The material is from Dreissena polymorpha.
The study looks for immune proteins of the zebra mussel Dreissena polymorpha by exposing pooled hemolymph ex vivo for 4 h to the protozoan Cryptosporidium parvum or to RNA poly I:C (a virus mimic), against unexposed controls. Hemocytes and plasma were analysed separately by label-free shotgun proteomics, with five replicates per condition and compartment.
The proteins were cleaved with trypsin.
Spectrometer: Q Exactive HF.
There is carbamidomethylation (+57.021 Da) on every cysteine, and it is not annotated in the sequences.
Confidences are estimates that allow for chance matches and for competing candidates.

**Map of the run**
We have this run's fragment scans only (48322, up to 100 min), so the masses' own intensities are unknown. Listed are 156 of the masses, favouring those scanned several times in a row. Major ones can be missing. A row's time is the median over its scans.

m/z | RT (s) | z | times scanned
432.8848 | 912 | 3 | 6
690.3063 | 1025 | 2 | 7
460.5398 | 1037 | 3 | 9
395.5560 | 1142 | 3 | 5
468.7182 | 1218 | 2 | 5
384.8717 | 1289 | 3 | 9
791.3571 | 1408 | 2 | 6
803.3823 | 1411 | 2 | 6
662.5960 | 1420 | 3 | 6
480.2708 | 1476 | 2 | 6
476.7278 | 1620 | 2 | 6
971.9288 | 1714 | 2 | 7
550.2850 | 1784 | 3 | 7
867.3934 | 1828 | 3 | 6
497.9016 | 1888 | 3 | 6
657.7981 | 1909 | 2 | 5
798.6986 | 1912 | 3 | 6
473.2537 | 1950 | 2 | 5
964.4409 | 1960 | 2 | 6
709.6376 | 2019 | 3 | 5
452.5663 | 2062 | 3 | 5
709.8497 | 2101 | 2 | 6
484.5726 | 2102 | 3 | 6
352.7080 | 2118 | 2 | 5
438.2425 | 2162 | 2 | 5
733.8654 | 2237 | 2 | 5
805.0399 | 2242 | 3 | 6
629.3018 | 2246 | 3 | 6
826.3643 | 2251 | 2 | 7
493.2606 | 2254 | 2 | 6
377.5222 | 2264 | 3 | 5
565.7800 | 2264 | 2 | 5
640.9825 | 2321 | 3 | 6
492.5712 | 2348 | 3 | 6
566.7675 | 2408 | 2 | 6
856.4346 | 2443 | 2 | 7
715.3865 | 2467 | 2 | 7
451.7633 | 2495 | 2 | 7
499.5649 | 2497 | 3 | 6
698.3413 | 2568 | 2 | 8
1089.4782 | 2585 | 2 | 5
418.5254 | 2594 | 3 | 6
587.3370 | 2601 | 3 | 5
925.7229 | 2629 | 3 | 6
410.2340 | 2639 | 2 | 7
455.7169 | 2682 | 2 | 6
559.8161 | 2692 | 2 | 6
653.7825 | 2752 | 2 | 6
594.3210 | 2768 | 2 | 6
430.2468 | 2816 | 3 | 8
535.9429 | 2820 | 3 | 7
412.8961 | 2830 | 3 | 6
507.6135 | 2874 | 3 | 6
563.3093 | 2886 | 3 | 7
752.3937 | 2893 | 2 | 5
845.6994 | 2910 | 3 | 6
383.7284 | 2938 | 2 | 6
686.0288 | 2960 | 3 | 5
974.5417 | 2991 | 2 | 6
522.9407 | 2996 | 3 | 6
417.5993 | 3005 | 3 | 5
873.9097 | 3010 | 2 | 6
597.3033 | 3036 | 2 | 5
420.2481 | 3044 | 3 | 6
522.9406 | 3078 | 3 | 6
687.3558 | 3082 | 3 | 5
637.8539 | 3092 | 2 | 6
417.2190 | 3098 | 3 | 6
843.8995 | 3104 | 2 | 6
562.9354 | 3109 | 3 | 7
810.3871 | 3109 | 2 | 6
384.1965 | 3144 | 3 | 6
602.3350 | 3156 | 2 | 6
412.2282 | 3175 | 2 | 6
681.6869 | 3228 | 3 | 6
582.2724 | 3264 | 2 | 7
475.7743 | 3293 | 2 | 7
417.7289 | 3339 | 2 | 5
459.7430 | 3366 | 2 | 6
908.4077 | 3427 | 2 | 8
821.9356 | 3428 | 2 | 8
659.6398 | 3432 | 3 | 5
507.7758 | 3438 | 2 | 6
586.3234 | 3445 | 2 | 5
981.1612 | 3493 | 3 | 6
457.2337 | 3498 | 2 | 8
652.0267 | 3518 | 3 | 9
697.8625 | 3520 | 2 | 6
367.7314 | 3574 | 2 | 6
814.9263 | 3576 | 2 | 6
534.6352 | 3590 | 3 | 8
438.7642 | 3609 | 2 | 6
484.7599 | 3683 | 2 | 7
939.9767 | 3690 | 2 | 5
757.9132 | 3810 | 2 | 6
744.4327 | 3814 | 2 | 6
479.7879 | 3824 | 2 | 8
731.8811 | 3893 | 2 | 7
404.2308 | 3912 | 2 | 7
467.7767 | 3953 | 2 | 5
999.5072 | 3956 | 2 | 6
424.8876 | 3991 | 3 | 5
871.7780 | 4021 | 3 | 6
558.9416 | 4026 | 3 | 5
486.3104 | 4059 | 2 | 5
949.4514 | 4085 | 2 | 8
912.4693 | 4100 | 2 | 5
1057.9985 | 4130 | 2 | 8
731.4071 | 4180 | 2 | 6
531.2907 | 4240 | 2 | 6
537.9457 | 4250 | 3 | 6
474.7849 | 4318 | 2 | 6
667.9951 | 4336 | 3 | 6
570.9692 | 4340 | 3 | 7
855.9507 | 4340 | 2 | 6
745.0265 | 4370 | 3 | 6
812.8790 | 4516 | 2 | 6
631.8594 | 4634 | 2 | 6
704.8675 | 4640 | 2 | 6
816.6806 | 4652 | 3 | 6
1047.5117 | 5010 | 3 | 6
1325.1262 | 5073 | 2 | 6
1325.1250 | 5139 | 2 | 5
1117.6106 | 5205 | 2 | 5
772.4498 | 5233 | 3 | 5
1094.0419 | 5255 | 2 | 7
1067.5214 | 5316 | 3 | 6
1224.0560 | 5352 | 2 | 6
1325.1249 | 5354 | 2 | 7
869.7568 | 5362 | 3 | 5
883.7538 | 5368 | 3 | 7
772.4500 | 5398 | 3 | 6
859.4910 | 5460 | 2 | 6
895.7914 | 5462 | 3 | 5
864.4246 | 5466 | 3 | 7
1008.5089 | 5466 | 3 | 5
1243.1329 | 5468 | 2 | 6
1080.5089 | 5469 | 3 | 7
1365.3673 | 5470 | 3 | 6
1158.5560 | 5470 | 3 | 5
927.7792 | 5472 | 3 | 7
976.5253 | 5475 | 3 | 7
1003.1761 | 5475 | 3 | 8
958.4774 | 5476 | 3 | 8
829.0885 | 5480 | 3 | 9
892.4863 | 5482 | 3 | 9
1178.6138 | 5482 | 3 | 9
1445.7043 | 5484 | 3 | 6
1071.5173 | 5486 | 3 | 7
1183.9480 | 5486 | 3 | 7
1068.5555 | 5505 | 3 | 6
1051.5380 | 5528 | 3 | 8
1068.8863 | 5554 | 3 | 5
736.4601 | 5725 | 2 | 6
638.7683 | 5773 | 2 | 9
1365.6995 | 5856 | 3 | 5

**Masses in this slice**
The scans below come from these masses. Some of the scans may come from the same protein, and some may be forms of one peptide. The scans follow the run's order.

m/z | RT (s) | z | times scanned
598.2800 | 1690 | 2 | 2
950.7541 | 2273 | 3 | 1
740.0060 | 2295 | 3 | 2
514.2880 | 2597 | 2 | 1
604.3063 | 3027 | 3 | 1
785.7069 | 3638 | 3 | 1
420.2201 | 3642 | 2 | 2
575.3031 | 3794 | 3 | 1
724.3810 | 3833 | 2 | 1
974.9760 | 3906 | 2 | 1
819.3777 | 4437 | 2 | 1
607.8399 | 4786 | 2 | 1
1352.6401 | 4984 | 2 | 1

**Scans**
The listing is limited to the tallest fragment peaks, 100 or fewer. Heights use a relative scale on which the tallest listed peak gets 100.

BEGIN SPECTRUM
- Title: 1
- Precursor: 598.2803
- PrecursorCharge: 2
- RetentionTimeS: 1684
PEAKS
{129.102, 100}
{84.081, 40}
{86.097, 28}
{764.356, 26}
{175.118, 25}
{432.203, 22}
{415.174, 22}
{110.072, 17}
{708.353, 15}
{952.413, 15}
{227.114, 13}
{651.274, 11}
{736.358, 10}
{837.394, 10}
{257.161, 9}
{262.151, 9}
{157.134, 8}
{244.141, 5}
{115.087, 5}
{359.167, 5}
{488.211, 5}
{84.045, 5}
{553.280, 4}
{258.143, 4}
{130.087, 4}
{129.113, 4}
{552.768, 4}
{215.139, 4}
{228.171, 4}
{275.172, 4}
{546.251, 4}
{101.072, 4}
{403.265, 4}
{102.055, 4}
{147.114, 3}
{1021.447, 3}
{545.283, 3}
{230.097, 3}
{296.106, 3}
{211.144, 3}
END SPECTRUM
Peptide: SRDEYLPCR (near certain)
From: Peroxidasin (DPMN_039541, A0A9D4CW58)
Fragment assignments: imm E-H2O = 84.05; imm L/I = 86.10; imm E = 102.06; imm R = 129.11; y1 = 175.12; int. LP = 211.14; b2-NH3 = 227.11; b2 = 244.14; b3 = 359.17; y3-NH3 = 415.17; y3 = 432.20; b4 = 488.21; y4 = 545.28; y8-NH3++ = 546.25; b5 = 651.27; y5 = 708.35; a6 = 736.36; b6 = 764.36; y6 = 837.39; y7 = 952.41; b8 = 1021.45

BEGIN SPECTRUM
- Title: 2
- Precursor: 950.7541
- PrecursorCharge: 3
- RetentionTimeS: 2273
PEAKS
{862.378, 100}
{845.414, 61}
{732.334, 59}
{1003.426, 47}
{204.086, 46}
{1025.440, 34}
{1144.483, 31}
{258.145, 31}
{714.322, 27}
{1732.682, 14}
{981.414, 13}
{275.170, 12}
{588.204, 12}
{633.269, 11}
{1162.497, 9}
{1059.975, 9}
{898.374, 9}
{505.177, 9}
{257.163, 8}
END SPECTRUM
Peptide: AGTCDKVIPLGGQCGSSHYPNTCDQK (very likely)
From: Uncharacterized protein (DPMN_012306, A0A9D4N6S4)
Fragment assignments: y2-H2O = 257.16; y2-NH3 = 258.15; y2 = 275.17; b5 = 505.18; b6 = 633.27; b7-H2O = 714.32; b7 = 732.33; b8 = 845.41; y7 = 862.38; y16++ = 898.37; y18++ = 1003.43; y8 = 1025.44; y19++ = 1059.98; y9-H2O = 1144.48; y9 = 1162.50

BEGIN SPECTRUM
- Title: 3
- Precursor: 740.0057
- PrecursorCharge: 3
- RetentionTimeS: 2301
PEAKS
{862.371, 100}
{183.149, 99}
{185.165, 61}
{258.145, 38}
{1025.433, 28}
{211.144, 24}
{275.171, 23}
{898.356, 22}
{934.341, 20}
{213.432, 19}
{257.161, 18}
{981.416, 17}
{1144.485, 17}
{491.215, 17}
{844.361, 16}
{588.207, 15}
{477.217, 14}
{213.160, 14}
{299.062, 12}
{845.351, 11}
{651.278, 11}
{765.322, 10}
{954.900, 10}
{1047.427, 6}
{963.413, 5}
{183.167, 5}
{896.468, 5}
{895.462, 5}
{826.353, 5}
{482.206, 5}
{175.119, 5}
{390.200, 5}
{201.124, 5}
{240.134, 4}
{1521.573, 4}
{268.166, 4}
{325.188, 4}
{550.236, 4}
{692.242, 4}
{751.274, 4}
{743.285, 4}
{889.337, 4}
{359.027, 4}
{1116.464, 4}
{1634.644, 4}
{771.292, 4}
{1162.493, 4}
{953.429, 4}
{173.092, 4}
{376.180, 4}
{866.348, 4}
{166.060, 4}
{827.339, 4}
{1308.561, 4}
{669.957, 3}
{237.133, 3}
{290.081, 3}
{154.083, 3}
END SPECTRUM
Relative to scan 2, the neutral mass is about 632.25 Da lighter. Shared peaks include that scan's y2, y7, y8, y9 and y16++.
Peptide: VIPLGGQCGSSHYPNTCDQK (near certain)
From: Uncharacterized protein (DPMN_012306, A0A9D4N6S4)
Fragment assignments: int. IP-CO = 183.15; a2 = 185.17; int. IP = 211.14; b2 = 213.16; y2-H2O = 257.16; y2-NH3 = 258.15; int. PLG = 268.17; y2 = 275.17; int. PLGG = 325.19; y3 = 390.20; y4 = 550.24; int. PNTCD = 588.21; y5 = 651.28; y6 = 765.32; y7-H2O = 844.36; y7-NH3 = 845.35; y7 = 862.37; y16++ = 898.36; y17++ = 954.90; b18-H2O++ = 963.41; y8 = 1025.43; y9-H2O = 1144.49; y9 = 1162.49

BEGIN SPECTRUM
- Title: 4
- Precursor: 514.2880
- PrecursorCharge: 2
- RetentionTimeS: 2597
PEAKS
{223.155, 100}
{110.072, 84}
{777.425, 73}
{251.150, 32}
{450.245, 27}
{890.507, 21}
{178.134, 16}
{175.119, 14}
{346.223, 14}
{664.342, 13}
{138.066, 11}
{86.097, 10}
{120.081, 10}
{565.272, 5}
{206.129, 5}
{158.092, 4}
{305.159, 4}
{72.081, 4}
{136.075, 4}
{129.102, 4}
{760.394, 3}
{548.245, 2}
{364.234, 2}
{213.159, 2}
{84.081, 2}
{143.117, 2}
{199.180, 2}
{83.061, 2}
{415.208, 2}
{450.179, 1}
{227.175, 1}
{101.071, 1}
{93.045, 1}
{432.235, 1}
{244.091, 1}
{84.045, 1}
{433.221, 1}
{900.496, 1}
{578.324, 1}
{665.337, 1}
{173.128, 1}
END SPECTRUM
Peptide: HILVDQFR (near certain)
From: Peroxidasin (DPMN_039541, A0A9D4CW58)
Fragment assignments: imm V = 72.08; imm Q-NH3 = 84.05; imm L/I = 86.10; imm Q = 101.07; imm H = 110.07; imm F = 120.08; y1-NH3 = 158.09; y1 = 175.12; int. IL-CO = 199.18; int. LV = 213.16; a2 = 223.16; int. IL = 227.18; int. DQ = 244.09; b2 = 251.15; y2-NH3 = 305.16; b3-H2O = 346.22; b3 = 364.23; y3-H2O = 432.24; y3-NH3 = 433.22; y3 = 450.25; y4-NH3 = 548.25; y4 = 565.27; b5 = 578.32; y5 = 664.34; y6-NH3 = 760.39; y6 = 777.43; y7 = 890.51

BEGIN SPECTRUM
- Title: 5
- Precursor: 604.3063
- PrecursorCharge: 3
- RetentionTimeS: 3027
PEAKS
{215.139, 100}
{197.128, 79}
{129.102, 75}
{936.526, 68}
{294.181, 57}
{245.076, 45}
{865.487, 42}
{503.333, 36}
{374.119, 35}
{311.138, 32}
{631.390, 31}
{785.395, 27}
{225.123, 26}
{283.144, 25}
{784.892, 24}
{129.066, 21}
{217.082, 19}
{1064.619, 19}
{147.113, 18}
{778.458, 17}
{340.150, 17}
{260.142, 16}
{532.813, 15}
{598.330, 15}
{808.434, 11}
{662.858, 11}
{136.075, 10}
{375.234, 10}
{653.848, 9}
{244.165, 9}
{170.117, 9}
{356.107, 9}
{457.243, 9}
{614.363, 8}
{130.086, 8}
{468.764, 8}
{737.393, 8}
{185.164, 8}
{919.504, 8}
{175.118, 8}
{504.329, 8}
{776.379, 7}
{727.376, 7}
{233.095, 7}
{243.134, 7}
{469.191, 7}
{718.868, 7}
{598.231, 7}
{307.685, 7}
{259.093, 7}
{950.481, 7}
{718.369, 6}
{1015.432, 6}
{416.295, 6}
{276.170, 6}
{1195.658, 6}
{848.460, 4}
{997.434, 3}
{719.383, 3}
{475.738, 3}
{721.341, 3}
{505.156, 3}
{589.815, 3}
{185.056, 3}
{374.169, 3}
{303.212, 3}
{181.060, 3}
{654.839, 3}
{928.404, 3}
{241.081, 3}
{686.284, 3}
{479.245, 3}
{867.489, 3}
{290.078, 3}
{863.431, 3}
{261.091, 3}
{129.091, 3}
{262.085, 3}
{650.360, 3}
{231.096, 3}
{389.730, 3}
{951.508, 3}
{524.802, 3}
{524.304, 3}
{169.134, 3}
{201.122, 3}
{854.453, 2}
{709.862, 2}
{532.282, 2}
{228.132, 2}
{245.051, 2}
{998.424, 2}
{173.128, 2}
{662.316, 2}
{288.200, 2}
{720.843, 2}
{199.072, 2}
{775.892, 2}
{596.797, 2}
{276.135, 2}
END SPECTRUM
Peptide: EIDEEMKASFQSLRK (likely)
Fragment assignments: y1-H2O = 129.10; y1-NH3 = 130.09; y1 = 147.11; int. SL-CO = 173.13; int. SL = 201.12; a2 = 215.14; int. DE-CO = 217.08; b2-H2O = 225.12; int. EE-CO = 231.10; int. EM-CO = 233.10; int. EE-H2O = 241.08; b2 = 243.13; int. DE = 245.08; int. EE = 259.09; int. MK = 260.14; int. EM = 261.09; int. FQ = 276.14; y2 = 303.21; y5-NH3++ = 307.69; b3-H2O = 340.15; int. DEE-H2O = 356.11; int. DEE = 374.12; y6++ = 389.73; y3 = 416.30; y8++ = 468.76; b4-H2O = 469.19; y4 = 503.33; int. DEEM = 505.16; y9-NH3++ = 524.30; y9-NH3++ 13C = 524.80; y9++ = 532.81; y10-NH3++ = 589.82; b5-H2O = 598.23; y10++ = 598.33; y5-NH3 = 614.36; y5 = 631.39; y11-H2O++ = 653.85; y11++ = 662.86; y12-H2O++ = 718.37; y12-NH3++ = 718.87; y12++ = 727.38; y13-H2O++ = 775.89; y13-NH3++ = 776.38; y6 = 778.46; y13++ = 784.89; y13++ 13C = 785.40; y7-NH3 = 848.46; y7 = 865.49; y8-NH3 = 919.50; b8-H2O = 928.40; y8 = 936.53; b9-H2O = 1015.43; y9 = 1064.62; y10 = 1195.66

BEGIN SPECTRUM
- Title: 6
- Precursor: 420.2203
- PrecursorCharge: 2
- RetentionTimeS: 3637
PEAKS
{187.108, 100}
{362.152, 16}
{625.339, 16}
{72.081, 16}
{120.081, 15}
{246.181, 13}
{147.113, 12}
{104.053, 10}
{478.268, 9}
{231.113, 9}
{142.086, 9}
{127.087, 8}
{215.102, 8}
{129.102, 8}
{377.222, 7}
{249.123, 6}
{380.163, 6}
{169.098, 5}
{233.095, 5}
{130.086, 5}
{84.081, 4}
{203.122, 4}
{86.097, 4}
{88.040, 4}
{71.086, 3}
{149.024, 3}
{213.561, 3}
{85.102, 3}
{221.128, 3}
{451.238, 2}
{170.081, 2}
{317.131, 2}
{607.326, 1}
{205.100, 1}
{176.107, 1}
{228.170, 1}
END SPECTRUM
Peptide: DVFTMVK (near certain)
From: Peroxidasin (DPMN_039541, A0A9D4CW58)
Fragment assignments: imm V = 72.08; imm K-NH3 = 84.08; a1 = 88.04; imm M = 104.05; imm F = 120.08; y1-H2O = 129.10; y1-NH3 = 130.09; y1 = 147.11; a2 = 187.11; int. TM-CO = 205.10; b2 = 215.10; int. FT-CO = 221.13; y2-H2O = 228.17; int. FT-H2O = 231.11; int. TM = 233.10; y2 = 246.18; int. FT = 249.12; int. FTM-H2O = 362.15; y3 = 377.22; int. FTM = 380.16; y4 = 478.27; y5-H2O = 607.33; y5 = 625.34

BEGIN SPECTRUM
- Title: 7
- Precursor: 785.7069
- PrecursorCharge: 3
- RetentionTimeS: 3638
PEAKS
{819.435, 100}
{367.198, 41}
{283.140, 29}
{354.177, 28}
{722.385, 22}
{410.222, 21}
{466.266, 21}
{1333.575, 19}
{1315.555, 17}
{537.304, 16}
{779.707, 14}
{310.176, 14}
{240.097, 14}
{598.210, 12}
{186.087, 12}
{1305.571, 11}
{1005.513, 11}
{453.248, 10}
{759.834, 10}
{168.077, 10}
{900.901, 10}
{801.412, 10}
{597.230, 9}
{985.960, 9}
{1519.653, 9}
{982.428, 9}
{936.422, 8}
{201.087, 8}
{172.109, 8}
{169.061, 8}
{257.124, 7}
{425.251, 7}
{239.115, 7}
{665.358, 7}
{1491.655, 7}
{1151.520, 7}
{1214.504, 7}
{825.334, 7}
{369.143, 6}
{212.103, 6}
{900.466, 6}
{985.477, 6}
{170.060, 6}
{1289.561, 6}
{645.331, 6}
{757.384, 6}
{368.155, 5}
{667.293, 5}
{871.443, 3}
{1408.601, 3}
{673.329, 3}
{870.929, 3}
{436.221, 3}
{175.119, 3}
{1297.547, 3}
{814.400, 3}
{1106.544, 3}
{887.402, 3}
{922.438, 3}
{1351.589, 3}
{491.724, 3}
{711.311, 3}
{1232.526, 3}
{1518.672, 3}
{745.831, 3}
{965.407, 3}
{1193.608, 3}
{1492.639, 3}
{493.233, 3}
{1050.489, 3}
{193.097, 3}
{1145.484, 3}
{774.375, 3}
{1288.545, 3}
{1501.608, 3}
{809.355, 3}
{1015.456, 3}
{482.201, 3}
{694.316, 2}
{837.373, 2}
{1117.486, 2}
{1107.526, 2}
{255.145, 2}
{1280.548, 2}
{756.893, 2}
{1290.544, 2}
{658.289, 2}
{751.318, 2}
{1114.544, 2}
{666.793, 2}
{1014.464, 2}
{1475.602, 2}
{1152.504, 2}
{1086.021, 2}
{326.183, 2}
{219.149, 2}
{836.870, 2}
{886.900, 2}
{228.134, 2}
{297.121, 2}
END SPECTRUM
Peptide: QGAENDIDRYSTWPGQAVGYK (near certain)
From: Uncharacterized protein (DPMN_012306, A0A9D4N6S4)
Fragment assignments: b2-H2O = 168.08; b2-NH3 = 169.06; b2 = 186.09; int. AE = 201.09; int. AVG = 228.13; b3-H2O = 239.12; b3-NH3 = 240.10; b3 = 257.12; int. PGQ = 283.14; y2 = 310.18; int. PGQA = 354.18; y3 = 367.20; b4-H2O = 368.16; b4-NH3 = 369.14; y8++ = 410.22; int. PGQAV = 453.25; y4 = 466.27; b5-H2O = 482.20; y5 = 537.30; b6-H2O = 597.23; b6-NH3 = 598.21; y6 = 665.36; b12-H2O++ = 666.79; b12-NH3++ = 667.29; y7 = 722.39; b13-H2O++ = 759.83; prec-H2O+++ = 779.71; y14++ = 814.40; y8 = 819.44; b8-H2O = 825.33; b15-H2O++ = 836.87; b15-NH3++ = 837.37; y15++ = 870.93; b16-H2O++ = 900.90; b17-H2O++ = 936.42; b9-NH3 = 982.43; y17++ = 985.48; b18-H2O++ = 985.96; y9 = 1005.51; b19-H2O++ = 1014.46; b10-NH3 = 1145.48; y11 = 1193.61; b11-NH3 = 1232.53; b12-NH3 = 1333.58; b13-H2O = 1518.67; b13-NH3 = 1519.65

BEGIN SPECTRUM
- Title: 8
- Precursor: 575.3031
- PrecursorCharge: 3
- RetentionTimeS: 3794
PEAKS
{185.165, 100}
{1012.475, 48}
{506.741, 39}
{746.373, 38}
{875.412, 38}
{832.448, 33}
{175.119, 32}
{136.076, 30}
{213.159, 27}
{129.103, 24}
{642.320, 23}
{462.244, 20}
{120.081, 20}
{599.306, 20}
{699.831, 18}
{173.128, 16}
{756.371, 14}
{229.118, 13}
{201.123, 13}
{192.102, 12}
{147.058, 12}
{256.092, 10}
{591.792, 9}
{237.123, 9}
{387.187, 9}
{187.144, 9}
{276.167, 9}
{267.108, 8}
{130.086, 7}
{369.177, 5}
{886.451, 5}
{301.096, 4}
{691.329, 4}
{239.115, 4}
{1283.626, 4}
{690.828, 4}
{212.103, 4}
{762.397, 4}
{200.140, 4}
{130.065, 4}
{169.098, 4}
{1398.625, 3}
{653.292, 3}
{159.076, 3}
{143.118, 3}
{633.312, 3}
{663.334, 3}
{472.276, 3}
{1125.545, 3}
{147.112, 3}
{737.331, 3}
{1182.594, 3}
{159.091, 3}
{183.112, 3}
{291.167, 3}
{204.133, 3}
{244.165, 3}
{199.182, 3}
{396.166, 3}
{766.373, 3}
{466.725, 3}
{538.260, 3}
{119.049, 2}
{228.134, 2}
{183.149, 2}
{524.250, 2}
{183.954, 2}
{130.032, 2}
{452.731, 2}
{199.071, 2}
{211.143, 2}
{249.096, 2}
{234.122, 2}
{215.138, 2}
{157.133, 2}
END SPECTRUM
Peptide: LVIDTGIHEFHWTR (near certain)
From: Uncharacterized protein (DPMN_012306, A0A9D4N6S4)
Fragment assignments: imm F = 120.08; int. TG = 159.08; imm W = 159.09; y1 = 175.12; a2 = 185.17; int. ID-CO = 201.12; b2 = 213.16; int. ID = 229.12; int. HE-CO = 239.12; int. HE-H2O = 249.10; int. HE = 267.11; y2 = 276.17; int. IDTG = 387.19; y3 = 462.24; y7++ = 506.74; y9++ = 591.79; y4 = 599.31; y10-H2O++ = 633.31; y10++ = 642.32; y11-H2O++ = 690.83; y11-NH3++ = 691.33; y11++ = 699.83; y5 = 746.37; y12++ = 756.37; y6 = 875.41; y7 = 1012.48; y8 = 1125.55; y9 = 1182.59; y10 = 1283.63

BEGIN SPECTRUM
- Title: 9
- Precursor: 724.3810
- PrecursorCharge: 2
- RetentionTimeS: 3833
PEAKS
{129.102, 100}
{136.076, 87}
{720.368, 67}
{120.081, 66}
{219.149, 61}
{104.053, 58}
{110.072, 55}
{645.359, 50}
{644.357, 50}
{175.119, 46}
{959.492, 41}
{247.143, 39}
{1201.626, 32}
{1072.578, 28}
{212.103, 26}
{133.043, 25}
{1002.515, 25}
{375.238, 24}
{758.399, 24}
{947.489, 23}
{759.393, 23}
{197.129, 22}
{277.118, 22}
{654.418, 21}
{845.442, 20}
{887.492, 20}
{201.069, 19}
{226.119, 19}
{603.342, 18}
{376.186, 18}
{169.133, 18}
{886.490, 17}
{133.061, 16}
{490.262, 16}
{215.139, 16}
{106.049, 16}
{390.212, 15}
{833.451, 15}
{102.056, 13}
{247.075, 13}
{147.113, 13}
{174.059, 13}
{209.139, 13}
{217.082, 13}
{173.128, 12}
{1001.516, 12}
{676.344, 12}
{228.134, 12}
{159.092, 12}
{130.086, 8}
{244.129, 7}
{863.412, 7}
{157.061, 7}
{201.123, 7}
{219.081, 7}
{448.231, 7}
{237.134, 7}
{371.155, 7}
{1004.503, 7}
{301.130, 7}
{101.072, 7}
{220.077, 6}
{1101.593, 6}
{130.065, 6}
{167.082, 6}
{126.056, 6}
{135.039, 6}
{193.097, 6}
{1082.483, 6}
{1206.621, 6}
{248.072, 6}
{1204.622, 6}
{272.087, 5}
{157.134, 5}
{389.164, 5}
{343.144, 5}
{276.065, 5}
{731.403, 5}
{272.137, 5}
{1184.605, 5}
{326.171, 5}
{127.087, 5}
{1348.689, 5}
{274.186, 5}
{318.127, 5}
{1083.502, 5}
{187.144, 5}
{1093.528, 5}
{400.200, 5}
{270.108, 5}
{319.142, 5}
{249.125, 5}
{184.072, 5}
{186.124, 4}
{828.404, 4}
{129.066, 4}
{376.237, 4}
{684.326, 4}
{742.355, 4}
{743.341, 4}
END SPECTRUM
Peptide: VFELNNQLDTVR (near certain)
From: 26S proteasome regulatory subunit RPN3 (DPMN_078434, A0A9D4BQ80)
Fragment assignments: imm Q = 101.07; imm E = 102.06; imm F = 120.08; y1 = 175.12; a2 = 219.15; b2 = 247.14; y2 = 274.19; y3 = 375.24; b3 = 376.19; y4 = 490.26; y5 = 603.34; y6 = 731.40; y7 = 845.44; y8 = 959.49; y9 = 1072.58; y10-NH3 = 1184.61; y10 = 1201.63; y11 = 1348.69

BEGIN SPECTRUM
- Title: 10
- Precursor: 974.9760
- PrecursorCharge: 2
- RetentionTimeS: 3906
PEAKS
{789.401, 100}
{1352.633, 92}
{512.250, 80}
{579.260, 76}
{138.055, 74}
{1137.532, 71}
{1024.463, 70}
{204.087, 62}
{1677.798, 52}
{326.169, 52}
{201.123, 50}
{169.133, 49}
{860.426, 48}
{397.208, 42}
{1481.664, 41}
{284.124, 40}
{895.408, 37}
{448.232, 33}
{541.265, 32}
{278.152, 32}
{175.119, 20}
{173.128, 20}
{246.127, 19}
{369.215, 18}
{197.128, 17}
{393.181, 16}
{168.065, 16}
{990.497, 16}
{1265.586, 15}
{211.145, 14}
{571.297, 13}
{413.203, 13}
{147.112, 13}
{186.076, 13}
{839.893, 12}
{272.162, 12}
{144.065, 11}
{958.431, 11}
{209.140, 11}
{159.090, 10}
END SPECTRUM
Peptide: TVAPVESQIECSSICLR (near certain)
From: Cubilin (DPMN_118185, A0A9D4JLM8)
Fragment assignments: a2 = 173.13; y1 = 175.12; b2 = 201.12; b3 = 272.16; int. PVE = 326.17; b4 = 369.22; int. APVE = 397.21; int. PVES = 413.20; y3 = 448.23; y7 = 895.41; y8 = 1024.46; y9 = 1137.53; y10 = 1265.59; y11 = 1352.63; y12 = 1481.66; y14 = 1677.80

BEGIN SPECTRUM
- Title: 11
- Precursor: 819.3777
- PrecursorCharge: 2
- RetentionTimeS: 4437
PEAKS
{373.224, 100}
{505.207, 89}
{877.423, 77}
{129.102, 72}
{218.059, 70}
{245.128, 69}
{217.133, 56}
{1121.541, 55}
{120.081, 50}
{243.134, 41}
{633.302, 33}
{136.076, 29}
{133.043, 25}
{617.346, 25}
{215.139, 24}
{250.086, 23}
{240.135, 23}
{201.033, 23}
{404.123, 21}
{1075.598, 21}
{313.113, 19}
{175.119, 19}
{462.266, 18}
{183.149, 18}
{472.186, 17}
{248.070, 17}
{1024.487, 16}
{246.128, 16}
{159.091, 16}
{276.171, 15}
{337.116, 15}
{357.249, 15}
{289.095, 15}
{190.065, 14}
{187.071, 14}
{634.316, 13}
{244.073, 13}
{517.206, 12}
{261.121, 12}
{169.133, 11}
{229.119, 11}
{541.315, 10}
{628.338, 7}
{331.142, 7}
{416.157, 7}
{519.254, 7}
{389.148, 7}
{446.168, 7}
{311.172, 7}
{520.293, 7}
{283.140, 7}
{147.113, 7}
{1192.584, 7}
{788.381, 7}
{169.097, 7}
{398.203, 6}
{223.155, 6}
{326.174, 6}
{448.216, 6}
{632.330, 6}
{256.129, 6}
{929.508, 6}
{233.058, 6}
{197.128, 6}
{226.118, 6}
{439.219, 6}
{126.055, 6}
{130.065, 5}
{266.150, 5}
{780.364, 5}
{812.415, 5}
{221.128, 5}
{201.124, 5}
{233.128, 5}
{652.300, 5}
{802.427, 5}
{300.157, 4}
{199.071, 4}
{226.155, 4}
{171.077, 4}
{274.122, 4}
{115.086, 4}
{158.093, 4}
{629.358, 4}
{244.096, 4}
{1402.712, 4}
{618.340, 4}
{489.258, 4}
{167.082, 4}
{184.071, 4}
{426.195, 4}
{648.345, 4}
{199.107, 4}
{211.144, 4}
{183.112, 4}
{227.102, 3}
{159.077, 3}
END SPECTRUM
Peptide: GCLDAPFPFKPASCA (near certain)
From: Uncharacterized protein (DPMN_012306, A0A9D4N6S4)
Fragment assignments: imm F = 120.08; imm C(cam) = 133.04; a2 = 190.07; b2 = 218.06; y2 = 250.09; int. PAS = 256.13; int. LDA = 300.16; b3 = 331.14; y3 = 337.12; int. PFK = 373.22; int. CLD = 389.15; int. PASC = 416.16; y8++ = 439.22; b4 = 446.17; y5 = 505.21; b5 = 517.21; int. FPFK = 520.29; int. PFKPA = 541.32; int. PFPFK = 617.35; y6 = 633.30; y7 = 780.36; y8 = 877.42; y9 = 1024.49; y10 = 1121.54; y11 = 1192.58

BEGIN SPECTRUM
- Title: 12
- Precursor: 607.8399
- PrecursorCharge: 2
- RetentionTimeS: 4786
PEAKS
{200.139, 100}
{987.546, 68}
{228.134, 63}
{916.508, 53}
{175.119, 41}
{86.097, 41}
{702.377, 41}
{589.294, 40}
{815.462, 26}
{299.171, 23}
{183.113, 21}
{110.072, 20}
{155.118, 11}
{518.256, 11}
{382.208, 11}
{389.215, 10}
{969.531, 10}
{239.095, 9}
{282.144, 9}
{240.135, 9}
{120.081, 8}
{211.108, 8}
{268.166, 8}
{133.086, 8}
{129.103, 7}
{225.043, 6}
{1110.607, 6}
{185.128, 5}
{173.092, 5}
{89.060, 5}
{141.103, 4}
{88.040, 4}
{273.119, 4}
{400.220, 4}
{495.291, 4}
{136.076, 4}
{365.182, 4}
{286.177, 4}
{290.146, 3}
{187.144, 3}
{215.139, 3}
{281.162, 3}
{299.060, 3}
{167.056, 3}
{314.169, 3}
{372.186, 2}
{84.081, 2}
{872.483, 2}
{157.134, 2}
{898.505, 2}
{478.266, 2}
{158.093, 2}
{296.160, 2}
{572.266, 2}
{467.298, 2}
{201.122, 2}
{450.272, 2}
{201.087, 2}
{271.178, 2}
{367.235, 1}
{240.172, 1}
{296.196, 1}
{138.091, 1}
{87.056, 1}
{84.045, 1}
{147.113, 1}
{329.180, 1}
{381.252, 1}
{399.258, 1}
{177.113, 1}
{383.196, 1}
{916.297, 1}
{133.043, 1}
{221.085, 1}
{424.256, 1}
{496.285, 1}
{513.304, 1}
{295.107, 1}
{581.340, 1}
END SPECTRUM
Peptide: NLATLLAEVDR (likely)
Fragment assignments: imm E-H2O = 84.05; imm L/I = 86.10; a1 = 87.06; imm D = 88.04; int. LA-CO = 157.13; y1-NH3 = 158.09; int. AT = 173.09; y1 = 175.12; int. LA = 185.13; int. TL-CO = 187.14; a2 = 200.14; int. AE = 201.09; b2-NH3 = 211.11; int. TL = 215.14; b2 = 228.13; int. LAT-H2O = 268.17; a3 = 271.18; y2-NH3 = 273.12; b3-H2O = 281.16; b3-NH3 = 282.14; int. LAT = 286.18; y2 = 290.15; int. LAE-H2O = 296.16; b3 = 299.17; int. LAE = 314.17; y3-NH3 = 372.19; b4-H2O = 382.21; b4-NH3 = 383.20; y3 = 389.22; int. LATL = 399.26; b4 = 400.22; b5-H2O = 495.29; b5 = 513.30; y4 = 518.26; y5-NH3 = 572.27; y5 = 589.29; y6 = 702.38; y7 = 815.46; y8-H2O = 898.51; y8 = 916.51; y9-H2O = 969.53; y9 = 987.55

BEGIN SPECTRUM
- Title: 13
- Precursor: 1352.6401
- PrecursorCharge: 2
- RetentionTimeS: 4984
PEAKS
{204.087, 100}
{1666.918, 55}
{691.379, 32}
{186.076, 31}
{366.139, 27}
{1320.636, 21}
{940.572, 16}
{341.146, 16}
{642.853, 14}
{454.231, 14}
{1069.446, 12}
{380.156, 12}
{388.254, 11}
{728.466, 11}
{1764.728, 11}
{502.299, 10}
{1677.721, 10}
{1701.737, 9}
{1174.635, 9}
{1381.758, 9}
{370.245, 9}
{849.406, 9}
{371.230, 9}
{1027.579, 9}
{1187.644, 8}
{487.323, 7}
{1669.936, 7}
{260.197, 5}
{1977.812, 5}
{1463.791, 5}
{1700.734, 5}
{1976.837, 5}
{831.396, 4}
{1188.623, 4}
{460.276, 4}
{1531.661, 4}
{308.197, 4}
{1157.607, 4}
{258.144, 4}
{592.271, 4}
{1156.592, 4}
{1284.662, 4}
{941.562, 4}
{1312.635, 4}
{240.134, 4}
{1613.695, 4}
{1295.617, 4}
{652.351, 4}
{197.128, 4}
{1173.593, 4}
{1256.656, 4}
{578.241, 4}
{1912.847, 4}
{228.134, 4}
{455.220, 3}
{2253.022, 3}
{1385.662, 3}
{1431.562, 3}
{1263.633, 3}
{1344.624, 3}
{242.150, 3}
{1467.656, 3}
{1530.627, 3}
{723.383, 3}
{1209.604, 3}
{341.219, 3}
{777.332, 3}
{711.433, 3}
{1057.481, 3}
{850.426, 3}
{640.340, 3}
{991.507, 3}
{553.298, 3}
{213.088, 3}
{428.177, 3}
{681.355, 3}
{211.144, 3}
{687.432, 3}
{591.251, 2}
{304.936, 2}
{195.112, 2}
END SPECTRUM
Peptide: DGDRFWYENTM(ox)VFSPDQLVQLK (near certain)
From: Peroxidasin (DPMN_039541, A0A9D4CW58)
Fragment assignments: y2 = 260.20; y3-H2O = 370.25; y3-NH3 = 371.23; y3 = 388.25; y4 = 487.32; b5 = 591.25; y6-NH3 = 711.43; y6 = 728.47; b6 = 777.33; y9 = 1027.58; b8 = 1069.45; y10-NH3 = 1157.61; y10 = 1174.64; prec-CH4SO++ = 1320.64; b11 = 1431.56; b12 = 1530.63; b13-CH4SO = 1613.70; b14-CH4SO = 1700.73; b14-CH4SO 13C = 1701.74; b14 = 1764.73; b19-CH4SO = 2253.02

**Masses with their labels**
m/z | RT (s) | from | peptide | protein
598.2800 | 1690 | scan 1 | SRDEYLPCR | Peroxidasin (A0A9D4CW58)
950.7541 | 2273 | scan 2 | AGTCDKVIPLGGQCGSSHYPNTCDQK | Uncharacterized protein (A0A9D4N6S4)
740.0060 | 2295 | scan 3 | VIPLGGQCGSSHYPNTCDQK | Uncharacterized protein (A0A9D4N6S4)
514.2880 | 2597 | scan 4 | HILVDQFR | Peroxidasin (A0A9D4CW58)
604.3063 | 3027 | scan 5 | EIDEEMKASFQSLRK (uncertain) | -
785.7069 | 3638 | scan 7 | QGAENDIDRYSTWPGQAVGYK | Uncharacterized protein (A0A9D4N6S4)
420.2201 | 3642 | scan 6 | DVFTMVK | Peroxidasin (A0A9D4CW58)
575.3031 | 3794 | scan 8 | LVIDTGIHEFHWTR | Uncharacterized protein (A0A9D4N6S4)
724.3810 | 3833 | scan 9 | VFELNNQLDTVR | 26S proteasome regulatory subunit RPN3 (A0A9D4BQ80)
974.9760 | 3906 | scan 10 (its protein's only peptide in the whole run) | TVAPVESQIECSSICLR | Cubilin (A0A9D4JLM8) (rests on one peptide)
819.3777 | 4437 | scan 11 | GCLDAPFPFKPASCA | Uncharacterized protein (A0A9D4N6S4)
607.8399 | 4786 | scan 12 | NLATLLAEVDR (uncertain) | -
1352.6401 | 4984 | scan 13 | DGDRFWYENTM(ox)VFSPDQLVQLK | Peroxidasin (A0A9D4CW58)

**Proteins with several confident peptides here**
- Scans 1, 4, 6 and 13: 4 peptides of Peroxidasin (DPMN_039541, A0A9D4CW58). These scans cover residues 780-787, 791-812 and 833-848 of its 1017 residues.
- Scans 2, 3, 7, 8 and 11: 5 peptides of Uncharacterized protein (DPMN_012306, A0A9D4N6S4). These scans cover residues 81-94, 108-128, 201-226 and 277-291 of its 291 residues.